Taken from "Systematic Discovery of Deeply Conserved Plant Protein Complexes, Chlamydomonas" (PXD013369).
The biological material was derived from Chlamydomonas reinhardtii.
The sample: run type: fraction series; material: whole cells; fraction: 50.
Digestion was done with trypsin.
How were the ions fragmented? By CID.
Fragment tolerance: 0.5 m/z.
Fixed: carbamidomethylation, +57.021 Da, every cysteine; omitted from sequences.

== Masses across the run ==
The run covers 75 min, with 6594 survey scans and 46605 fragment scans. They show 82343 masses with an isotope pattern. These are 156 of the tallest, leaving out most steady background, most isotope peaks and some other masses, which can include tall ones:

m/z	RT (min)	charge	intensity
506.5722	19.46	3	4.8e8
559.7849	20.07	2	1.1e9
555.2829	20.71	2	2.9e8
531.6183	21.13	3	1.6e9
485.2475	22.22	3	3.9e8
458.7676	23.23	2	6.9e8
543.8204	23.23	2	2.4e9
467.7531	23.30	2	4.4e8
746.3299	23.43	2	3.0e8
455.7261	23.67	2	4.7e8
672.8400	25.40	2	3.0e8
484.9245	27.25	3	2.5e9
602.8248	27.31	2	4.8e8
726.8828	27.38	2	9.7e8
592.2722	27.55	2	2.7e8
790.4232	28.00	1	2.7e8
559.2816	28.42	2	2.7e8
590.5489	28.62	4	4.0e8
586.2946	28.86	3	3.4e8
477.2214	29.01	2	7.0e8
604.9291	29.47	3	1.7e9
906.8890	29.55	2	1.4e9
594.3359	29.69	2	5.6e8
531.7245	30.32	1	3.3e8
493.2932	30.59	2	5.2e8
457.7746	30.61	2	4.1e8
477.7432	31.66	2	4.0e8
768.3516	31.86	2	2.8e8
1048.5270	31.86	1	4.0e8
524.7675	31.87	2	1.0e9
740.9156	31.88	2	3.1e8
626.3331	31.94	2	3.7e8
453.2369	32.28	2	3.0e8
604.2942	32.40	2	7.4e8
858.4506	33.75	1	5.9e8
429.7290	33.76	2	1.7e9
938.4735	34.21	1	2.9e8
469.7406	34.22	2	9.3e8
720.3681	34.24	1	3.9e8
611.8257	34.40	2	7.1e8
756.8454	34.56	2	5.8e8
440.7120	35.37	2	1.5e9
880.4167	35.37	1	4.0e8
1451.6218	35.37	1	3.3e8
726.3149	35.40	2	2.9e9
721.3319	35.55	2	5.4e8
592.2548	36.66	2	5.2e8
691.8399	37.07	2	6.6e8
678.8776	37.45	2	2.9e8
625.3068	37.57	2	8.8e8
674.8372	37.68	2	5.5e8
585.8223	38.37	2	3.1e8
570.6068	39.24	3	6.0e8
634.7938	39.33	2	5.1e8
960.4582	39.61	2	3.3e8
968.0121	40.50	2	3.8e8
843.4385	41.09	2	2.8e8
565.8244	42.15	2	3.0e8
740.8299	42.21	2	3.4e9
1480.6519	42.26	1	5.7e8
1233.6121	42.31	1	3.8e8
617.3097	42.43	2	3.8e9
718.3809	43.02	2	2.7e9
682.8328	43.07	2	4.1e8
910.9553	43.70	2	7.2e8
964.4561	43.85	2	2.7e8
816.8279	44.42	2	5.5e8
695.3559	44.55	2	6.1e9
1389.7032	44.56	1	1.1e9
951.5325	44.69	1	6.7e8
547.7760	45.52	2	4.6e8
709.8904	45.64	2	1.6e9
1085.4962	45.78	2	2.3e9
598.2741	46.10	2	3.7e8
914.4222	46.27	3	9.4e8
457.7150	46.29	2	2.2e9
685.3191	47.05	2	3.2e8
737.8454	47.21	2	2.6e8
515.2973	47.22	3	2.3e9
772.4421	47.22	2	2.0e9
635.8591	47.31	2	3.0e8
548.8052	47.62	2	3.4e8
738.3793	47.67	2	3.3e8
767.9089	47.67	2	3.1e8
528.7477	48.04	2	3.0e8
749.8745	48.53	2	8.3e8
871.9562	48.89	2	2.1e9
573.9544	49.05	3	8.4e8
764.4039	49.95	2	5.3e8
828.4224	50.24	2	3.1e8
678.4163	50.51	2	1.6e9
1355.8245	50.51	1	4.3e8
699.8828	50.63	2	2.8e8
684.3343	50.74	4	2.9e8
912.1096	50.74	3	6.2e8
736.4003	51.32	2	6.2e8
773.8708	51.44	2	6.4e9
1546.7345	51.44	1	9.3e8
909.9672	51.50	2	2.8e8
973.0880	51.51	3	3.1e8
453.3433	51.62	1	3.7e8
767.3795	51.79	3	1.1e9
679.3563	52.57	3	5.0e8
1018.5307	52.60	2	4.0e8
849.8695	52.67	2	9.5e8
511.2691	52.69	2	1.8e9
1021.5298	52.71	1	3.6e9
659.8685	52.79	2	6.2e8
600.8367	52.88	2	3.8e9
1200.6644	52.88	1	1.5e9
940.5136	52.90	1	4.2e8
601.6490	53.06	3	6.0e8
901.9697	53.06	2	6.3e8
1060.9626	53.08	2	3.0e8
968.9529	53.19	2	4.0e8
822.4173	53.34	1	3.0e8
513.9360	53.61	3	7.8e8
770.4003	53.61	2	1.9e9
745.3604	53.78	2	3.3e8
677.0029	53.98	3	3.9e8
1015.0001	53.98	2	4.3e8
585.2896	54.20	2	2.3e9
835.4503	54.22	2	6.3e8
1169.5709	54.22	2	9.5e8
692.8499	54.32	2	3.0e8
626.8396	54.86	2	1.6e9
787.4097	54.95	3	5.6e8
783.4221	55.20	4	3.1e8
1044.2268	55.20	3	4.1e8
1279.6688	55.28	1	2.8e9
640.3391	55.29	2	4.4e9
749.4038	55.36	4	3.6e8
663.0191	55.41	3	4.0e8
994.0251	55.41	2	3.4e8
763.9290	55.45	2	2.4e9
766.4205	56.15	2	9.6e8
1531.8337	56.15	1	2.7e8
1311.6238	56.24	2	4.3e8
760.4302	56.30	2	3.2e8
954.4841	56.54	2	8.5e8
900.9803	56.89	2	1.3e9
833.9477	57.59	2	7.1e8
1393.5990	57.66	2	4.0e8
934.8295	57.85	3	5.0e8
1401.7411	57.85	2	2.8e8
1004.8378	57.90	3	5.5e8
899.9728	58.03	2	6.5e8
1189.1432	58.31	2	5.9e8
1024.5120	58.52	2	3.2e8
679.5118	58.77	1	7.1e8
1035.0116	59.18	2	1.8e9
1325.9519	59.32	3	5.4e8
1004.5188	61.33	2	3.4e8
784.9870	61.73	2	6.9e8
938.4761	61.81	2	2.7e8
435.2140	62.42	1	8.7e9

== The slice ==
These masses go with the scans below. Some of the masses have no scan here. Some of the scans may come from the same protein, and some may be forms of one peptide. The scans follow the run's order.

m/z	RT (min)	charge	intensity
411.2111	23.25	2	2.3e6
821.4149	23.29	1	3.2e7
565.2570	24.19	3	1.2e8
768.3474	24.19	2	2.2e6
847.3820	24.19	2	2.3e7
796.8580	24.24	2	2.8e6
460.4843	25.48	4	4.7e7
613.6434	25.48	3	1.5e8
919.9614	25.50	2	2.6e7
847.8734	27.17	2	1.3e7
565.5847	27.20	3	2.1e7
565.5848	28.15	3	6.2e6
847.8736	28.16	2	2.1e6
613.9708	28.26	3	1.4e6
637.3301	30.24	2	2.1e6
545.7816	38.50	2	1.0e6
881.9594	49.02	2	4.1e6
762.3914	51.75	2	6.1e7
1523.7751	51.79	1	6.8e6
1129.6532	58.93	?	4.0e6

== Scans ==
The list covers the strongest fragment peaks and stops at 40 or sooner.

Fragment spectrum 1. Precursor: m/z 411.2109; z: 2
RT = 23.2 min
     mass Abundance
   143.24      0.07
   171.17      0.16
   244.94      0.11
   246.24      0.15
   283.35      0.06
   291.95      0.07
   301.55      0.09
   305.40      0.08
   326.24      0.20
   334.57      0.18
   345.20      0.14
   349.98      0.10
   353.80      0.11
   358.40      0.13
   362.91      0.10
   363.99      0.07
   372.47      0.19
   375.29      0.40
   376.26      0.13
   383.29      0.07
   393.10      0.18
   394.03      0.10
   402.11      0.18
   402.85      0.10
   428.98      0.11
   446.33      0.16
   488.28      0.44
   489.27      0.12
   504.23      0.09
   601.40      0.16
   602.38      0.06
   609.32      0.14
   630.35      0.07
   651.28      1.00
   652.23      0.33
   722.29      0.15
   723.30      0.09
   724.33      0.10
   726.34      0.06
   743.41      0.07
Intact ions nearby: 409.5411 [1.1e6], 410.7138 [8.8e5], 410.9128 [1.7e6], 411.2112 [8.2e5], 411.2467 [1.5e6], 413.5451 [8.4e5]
Fragment assignments: 246.24 y2; 305.40 y5 2+; 345.20 y3; 353.80 y6 2+; 402.11 p-H2O 2+; 446.33 y4; 609.32 y5; 630.35 b6-NH3
Best candidate: DPYTVAR (0.98)

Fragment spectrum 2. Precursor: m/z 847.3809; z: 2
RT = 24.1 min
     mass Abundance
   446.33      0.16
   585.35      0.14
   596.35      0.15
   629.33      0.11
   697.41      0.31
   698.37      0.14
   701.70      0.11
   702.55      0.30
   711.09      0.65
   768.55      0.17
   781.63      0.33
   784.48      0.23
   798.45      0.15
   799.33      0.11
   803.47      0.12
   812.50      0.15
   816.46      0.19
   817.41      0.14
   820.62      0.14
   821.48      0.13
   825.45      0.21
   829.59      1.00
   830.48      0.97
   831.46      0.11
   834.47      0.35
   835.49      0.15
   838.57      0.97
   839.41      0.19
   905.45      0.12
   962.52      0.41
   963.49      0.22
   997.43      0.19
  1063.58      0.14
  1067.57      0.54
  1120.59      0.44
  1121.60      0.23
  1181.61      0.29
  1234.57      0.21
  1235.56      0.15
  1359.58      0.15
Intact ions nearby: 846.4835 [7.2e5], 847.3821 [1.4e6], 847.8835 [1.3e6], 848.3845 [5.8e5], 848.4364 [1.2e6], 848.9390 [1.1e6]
Fragment assignments: 596.35 y5; 697.41 y6; 698.37 y6 isotope; 711.09 y13 2+; 768.55 y14 2+; 816.46 y7-H2O; 834.47 y7; 835.49 y7 isotope; 838.57 p-H2O 2+; 905.45 y8; 962.52 y9; 963.49 y9 isotope; 997.43 b10; 1063.58 y10; 1120.59 y11; 1121.60 y11 isotope; 1234.57 y12; 1235.56 y12 isotope; 1359.58 b13
Best candidate: TGDWNGTGAHTNFSTK (0.99)

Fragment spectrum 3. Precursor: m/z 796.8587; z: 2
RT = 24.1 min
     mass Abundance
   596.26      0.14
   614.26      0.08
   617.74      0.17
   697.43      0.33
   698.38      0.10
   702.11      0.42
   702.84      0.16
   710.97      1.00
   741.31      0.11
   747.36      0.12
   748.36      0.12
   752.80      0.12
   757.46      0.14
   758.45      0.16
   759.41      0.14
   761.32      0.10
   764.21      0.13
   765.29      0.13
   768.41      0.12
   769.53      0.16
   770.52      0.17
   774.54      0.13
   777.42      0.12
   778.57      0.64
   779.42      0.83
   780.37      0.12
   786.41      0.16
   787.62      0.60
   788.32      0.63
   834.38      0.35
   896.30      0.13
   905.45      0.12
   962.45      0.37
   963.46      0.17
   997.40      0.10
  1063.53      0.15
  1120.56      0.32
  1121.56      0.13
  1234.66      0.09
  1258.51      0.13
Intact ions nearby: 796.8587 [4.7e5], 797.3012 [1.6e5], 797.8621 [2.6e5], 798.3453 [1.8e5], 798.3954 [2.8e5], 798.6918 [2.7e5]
Compared with scan 2, this peptide measures about 101.04 Da lighter. Shared peaks include scan 2's y7, y8, y9, y10, y11, y12, y13 2+ and y14 2+. Moved by the same mass: that scan's b10 to 896.30 (b9 here), b13 to 1258.51 (b12 here).
Fragment assignments: 596.26 y5; 614.26 b6-NH3; 617.74 y12 2+; 697.43 y6; 698.38 y6 isotope; 710.97 y13 2+; 741.31 b8-H2O; 768.41 y14 2+; 788.32 p-H2O 2+; 834.38 y7; 896.30 b9; 905.45 y8; 962.45 y9; 963.46 y9 isotope; 997.40 b10; 1063.53 y10; 1120.56 y11; 1121.56 y11 isotope; 1234.66 y12; 1258.51 b12
Best candidate: GDWNGTGAHTNFSTK (0.99)

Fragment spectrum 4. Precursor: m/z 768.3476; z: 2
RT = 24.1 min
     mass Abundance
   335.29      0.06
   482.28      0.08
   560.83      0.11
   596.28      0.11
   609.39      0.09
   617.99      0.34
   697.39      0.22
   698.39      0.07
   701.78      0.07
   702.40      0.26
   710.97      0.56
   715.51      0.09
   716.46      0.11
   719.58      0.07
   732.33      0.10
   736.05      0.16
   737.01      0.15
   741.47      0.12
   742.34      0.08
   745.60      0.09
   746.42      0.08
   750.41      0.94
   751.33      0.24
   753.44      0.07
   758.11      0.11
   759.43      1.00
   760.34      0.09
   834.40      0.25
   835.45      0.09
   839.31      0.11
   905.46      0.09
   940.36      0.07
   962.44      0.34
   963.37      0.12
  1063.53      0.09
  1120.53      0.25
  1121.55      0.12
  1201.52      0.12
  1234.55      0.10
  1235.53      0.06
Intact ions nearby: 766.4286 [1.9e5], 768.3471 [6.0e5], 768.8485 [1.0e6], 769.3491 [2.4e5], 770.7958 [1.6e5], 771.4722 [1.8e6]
Compared with scan 3, the neutral mass is about 57.02 Da lighter. Shared peaks include that scan's y7, y8, y9, y10, y11, y12, y12 2+ and y13 2+. Shifted by that mass: scan 3's b9 to 839.31 (b8 here), b10 to 940.36 (b9 here), b12 to 1201.52 (b11 here).
Fragment assignments: 335.29 y3; 482.28 y4; 560.83 y11 2+; 596.28 y5; 617.99 y12 2+; 697.39 y6; 698.39 y6 isotope; 701.78 y13-H2O 2+; 710.97 y13 2+; 759.43 p-H2O 2+; 834.40 y7; 835.45 y7 isotope; 839.31 b8; 905.46 y8; 940.36 b9; 962.44 y9; 963.37 y9 isotope; 1063.53 y10; 1120.53 y11; 1121.55 y11 isotope; 1201.52 b11; 1234.55 y12; 1235.53 y12 isotope
Best candidate: DWNGTGAHTNFSTK (0.99)

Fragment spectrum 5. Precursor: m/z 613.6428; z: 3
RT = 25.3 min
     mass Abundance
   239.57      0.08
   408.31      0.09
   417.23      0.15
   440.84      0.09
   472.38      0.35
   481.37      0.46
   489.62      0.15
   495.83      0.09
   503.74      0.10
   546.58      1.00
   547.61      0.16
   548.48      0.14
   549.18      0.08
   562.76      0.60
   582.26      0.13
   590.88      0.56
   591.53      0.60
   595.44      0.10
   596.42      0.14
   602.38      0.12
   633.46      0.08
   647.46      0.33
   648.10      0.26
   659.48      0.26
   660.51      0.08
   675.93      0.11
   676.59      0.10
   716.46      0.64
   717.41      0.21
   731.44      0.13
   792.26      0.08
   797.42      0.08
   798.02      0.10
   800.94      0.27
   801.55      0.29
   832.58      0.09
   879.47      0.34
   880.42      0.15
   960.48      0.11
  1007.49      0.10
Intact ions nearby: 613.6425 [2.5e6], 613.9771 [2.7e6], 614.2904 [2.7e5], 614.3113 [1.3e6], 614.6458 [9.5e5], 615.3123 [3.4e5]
Fragment assignments: 481.37 b4; 562.76 b9 2+; 590.88 b10 2+; 602.38 y11-H2O 2+; 647.46 b11 2+; 659.48 y6; 660.51 y6 isotope; 675.93 b12 2+; 716.46 y7; 717.41 y7 isotope; 731.44 b6; 792.26 y14-H2O 2+; 797.42 b14 2+; 800.94 y14 2+; 832.58 b7; 879.47 y8; 880.42 y8 isotope; 960.48 b8; 1007.49 y9
Best candidate: THIEHITQYGIGNEAR (0.99)

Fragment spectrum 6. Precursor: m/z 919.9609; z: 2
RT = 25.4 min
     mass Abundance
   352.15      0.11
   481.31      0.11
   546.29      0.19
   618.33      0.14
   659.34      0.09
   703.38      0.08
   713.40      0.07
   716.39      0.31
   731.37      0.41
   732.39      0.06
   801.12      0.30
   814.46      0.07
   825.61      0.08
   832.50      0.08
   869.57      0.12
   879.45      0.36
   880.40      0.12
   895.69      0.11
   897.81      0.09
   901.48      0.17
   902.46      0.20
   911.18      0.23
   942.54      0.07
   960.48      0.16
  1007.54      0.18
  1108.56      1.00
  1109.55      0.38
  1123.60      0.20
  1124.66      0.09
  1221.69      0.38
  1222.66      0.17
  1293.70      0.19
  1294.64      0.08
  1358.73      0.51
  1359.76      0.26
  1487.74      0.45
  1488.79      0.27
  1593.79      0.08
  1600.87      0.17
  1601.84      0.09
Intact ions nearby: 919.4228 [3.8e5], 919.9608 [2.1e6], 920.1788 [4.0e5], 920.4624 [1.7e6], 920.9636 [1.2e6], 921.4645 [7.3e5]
Same neutral mass as scan 5, in a different charge state and at about the same time. Recurring here: that scan's b6, b7, b8, y6, y7, y8, y9 and y14 2+.
Fragment assignments: 352.15 b3; 481.31 b4; 546.29 y5; 618.33 b5; 659.34 y6; 703.38 a6; 713.40 b6-H2O; 716.39 y7; 731.37 b6; 732.39 b6 isotope; 801.12 y14 2+; 814.46 b7-H2O; 832.50 b7; 869.57 y15 2+; 879.45 y8; 880.40 y8 isotope; 911.18 p-H2O 2+; 942.54 b8-H2O; 960.48 b8; 1007.54 y9; 1108.56 y10; 1109.55 y10 isotope; 1123.60 b9; 1124.66 b9 isotope; 1221.69 y11; 1222.66 y11 isotope; 1293.70 b11; 1294.64 b11 isotope; 1358.73 y12; 1359.76 y12 isotope; 1487.74 y13; 1488.79 y13 isotope; 1593.79 b14; 1600.87 y14; 1601.84 y14 isotope
Best candidate: THIEHITQYGIGNEAR (0.99)

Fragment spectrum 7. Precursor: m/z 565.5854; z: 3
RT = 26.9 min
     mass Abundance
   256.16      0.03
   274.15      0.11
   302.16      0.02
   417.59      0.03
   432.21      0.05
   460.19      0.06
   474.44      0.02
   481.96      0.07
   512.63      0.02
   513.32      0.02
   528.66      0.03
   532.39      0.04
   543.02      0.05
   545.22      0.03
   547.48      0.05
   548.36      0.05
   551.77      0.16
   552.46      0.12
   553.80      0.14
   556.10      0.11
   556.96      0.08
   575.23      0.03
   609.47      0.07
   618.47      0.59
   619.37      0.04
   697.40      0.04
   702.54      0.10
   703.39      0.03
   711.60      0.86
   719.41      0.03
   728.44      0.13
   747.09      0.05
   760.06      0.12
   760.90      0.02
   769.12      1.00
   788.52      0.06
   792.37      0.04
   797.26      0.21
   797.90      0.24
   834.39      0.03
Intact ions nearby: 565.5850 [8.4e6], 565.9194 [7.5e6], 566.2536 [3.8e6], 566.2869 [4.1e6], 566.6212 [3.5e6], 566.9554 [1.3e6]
Relative to scan 4, the neutral mass is about 159.05 Da heavier. Shared peaks include that scan's y6, y7 and y12 2+.
Fragment assignments: 256.16 b3-H2O; 274.15 b3; 460.19 b4; 481.96 y9 2+; 551.77 y11-H2O 2+; 575.23 b5; 618.47 y12 2+; 697.40 y6; 702.54 y13-H2O 2+; 711.60 y13 2+; 760.06 y14-H2O 2+; 769.12 y14 2+; 797.26 y15 2+; 834.39 y7
Best candidate: TGDWN(deam)GTGAHTNFSTK (0.98)

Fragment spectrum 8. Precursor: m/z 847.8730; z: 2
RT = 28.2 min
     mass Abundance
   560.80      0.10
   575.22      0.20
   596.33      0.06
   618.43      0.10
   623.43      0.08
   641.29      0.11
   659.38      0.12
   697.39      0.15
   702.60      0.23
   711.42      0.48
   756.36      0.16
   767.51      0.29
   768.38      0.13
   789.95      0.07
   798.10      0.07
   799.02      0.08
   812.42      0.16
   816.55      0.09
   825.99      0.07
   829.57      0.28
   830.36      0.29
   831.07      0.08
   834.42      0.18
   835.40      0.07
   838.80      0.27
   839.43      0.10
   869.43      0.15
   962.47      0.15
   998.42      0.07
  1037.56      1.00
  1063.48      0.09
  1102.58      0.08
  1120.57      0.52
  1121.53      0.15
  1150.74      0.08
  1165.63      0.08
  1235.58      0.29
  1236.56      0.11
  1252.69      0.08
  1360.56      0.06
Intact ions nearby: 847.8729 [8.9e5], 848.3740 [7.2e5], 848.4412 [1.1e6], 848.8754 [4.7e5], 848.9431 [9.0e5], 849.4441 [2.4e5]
Same neutral mass as scan 7, at another charge. Recurring here: scan 7's b5, y6, y7, y12 2+ and y13 2+.
Fragment assignments: 560.80 y11 2+; 575.22 b5; 596.33 y5; 618.43 y12 2+; 697.39 y6; 711.42 y13 2+; 834.42 y7; 835.40 y7 isotope; 838.80 p-H2O 2+; 962.47 y9; 998.42 b10; 1063.48 y10; 1102.58 y11-H2O; 1120.57 y11; 1121.53 y11 isotope; 1235.58 y12; 1236.56 y12 isotope; 1360.56 b13
Best candidate: TGDWN(deam)GTGAHTNFSTK (0.99)

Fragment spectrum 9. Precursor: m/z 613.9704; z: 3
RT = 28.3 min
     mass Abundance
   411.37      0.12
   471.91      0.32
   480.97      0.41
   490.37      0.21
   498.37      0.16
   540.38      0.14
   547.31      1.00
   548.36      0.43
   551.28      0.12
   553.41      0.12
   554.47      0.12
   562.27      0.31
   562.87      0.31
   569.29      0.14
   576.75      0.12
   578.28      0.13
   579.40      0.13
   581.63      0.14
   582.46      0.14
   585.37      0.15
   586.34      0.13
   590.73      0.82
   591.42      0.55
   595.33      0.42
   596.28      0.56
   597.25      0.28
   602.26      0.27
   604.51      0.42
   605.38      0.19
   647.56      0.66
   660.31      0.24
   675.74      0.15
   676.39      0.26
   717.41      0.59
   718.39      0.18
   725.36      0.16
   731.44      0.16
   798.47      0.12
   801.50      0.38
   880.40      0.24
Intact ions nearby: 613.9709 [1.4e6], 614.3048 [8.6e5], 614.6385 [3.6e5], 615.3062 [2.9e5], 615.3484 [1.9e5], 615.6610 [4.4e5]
Relative to scan 5, this peptide measures about 0.98 Da heavier. Shared peaks include that scan's b6, b9 2+, b10 2+ and b11 2+.
Fragment assignments: 480.97 b8 2+; 490.37 y4; 547.31 y5; 548.36 y5 isotope; 562.27 b9 2+; 590.73 b10 2+; 647.56 b11 2+; 660.31 y6; 717.41 y7; 718.39 y7 isotope; 731.44 b6; 801.50 y14 2+; 880.40 y8
Best candidate: THIEHITQYGIGN(deam)EAR (0.90)

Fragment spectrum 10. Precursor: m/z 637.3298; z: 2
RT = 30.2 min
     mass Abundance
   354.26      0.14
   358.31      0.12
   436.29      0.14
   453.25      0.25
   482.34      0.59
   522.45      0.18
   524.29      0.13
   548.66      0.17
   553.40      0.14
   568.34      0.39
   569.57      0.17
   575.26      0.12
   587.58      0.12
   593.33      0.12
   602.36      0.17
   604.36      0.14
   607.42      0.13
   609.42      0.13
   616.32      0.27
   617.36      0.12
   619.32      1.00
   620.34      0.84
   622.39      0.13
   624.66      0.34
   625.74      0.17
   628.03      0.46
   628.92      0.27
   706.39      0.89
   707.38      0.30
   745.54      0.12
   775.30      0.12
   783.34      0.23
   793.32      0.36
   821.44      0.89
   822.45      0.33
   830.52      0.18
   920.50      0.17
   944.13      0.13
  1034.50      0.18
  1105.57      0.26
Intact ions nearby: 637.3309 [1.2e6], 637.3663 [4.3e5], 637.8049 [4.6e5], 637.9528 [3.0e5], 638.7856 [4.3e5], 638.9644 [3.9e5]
Fragment assignments: 354.26 b4; 436.29 b5-NH3; 453.25 b5; 553.40 y10 2+; 568.34 b6; 609.42 y5; 628.03 p-H2O 2+; 706.39 y6; 707.38 y6 isotope; 821.44 y7; 822.45 y7 isotope; 920.50 y8; 1034.50 y9; 1105.57 y10
Best candidate: PAANVDPYTVAR (0.99)

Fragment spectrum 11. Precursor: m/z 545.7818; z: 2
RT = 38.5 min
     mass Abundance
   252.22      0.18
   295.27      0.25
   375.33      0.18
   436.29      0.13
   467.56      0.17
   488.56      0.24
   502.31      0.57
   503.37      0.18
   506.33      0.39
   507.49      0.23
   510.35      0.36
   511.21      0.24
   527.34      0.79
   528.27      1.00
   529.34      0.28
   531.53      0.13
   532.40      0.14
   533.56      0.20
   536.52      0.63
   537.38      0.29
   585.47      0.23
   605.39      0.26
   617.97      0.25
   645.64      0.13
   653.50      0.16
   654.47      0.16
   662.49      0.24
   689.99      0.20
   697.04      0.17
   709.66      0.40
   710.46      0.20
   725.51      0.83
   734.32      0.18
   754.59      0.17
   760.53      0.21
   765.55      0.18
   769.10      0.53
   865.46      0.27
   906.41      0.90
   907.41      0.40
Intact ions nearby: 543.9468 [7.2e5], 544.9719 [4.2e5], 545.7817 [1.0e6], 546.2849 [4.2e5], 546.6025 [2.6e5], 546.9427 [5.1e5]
Fragment assignments: 375.33 y3; 506.33 y4; 510.35 y9 2+; 536.52 p-H2O 2+; 585.47 b6; 605.39 y5; 734.32 y6; 906.41 y8; 907.41 y8 isotope
Best candidate: ALGDEVMLSR (0.99)

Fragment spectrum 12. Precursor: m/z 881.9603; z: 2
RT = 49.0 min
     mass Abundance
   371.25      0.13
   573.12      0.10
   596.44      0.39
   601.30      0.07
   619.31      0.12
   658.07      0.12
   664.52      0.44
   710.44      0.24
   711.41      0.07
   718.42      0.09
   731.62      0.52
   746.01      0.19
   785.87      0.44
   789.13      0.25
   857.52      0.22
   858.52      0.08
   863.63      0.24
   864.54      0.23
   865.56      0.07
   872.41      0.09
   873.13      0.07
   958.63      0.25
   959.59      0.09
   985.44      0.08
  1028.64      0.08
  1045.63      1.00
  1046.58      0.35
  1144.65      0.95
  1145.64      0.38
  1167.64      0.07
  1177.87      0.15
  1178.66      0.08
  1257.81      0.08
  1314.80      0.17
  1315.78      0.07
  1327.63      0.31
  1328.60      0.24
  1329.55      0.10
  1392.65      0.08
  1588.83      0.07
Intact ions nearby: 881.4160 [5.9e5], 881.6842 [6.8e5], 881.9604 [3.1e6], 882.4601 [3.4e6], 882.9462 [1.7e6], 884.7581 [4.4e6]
Fragment assignments: 371.25 y3; 573.12 y10 2+; 596.44 y5; 601.30 b6-H2O; 619.31 b6; 658.07 y12 2+; 710.44 y6; 711.41 y6 isotope; 718.42 b7; 731.62 y13 2+; 789.13 y14 2+; 857.52 y7; 858.52 y7 isotope; 873.13 p-H2O 2+; 958.63 y8; 959.59 y8 isotope; 1028.64 y9-NH3; 1045.63 y9; 1046.58 y9 isotope; 1144.65 y10; 1145.64 y10 isotope; 1167.64 b11; 1257.81 y11; 1314.80 y12; 1315.78 y12 isotope; 1392.65 b13; 1588.83 b15
Best candidate: GEDFGIVSTFNPKPVR (0.99)

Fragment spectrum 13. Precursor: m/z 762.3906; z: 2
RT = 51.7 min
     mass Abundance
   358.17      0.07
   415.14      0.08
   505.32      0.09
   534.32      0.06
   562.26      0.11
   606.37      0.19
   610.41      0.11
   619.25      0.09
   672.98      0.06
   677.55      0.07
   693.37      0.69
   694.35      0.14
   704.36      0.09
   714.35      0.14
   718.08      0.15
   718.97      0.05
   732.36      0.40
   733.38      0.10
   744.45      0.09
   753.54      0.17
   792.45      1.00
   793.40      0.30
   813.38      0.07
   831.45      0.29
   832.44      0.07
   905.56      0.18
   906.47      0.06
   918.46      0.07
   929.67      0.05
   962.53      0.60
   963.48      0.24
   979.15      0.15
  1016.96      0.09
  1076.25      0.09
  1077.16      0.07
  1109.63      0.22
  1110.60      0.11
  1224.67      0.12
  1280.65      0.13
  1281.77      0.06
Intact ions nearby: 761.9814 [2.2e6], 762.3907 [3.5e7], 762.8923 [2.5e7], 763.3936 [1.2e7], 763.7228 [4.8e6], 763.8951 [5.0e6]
Fragment assignments: 358.17 y3; 415.14 b4; 505.32 y4; 534.32 a5; 562.26 b5; 606.37 y5; 619.25 b6; 677.55 y12 2+; 693.37 y6; 694.35 y6 isotope; 704.36 a7; 714.35 b7-H2O; 732.36 b7; 733.38 b7 isotope; 753.54 p-H2O 2+; 792.45 y7; 793.40 y7 isotope; 813.38 b8-H2O; 831.45 b8; 832.44 b8 isotope; 905.56 y8; 906.47 y8 isotope; 918.46 b9; 962.53 y9; 963.48 y9 isotope; 1109.63 y10; 1110.60 y10 isotope; 1224.67 y11; 1280.65 b12; 1281.77 b12 isotope
Best candidate: LGEDFGIVSTFNPK (0.99)

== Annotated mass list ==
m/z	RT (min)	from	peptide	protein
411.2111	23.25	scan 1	DPYTVAR	GLN2
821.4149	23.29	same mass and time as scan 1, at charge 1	DPYTVAR	GLN2
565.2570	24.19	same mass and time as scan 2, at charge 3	TGDWNGTGAHTNFSTK	GLN2
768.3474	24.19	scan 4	DWNGTGAHTNFSTK	GLN2
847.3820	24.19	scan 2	TGDWNGTGAHTNFSTK	GLN2
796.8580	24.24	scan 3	GDWNGTGAHTNFSTK	GLN2
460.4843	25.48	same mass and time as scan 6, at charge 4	THIEHITQYGIGNEAR	GLN2
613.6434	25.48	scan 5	THIEHITQYGIGNEAR	GLN2
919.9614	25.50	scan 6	THIEHITQYGIGNEAR	GLN2
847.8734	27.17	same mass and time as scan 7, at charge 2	TGDWN(deam)GTGAHTNFSTK	GLN2
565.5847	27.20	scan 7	TGDWN(deam)GTGAHTNFSTK	GLN2
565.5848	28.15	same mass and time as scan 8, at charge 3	TGDWN(deam)GTGAHTNFSTK	GLN2
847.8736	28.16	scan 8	TGDWN(deam)GTGAHTNFSTK	GLN2
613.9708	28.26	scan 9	THIEHITQYGIGN(deam)EAR	GLN2
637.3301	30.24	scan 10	PAANVDPYTVAR	GLN2
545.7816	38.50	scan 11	ALGDEVMLSR	GLN2
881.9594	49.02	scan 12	GEDFGIVSTFNPKPVR	GLN2
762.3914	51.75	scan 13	LGEDFGIVSTFNPK	GLN2
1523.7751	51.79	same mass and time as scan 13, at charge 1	LGEDFGIVSTFNPK	GLN2
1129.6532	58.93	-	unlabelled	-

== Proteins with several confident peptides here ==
- Scans 1, 2, 3, 4, 5, 6, 7, 8, 9, 10, 11, 12 and 13: 9 peptides of Glutamine synthetase, chloroplastic (GLN2, Q42689). These scans cover residues 234-243, 249-281, 302-317 and 360-371 of its 380 residues.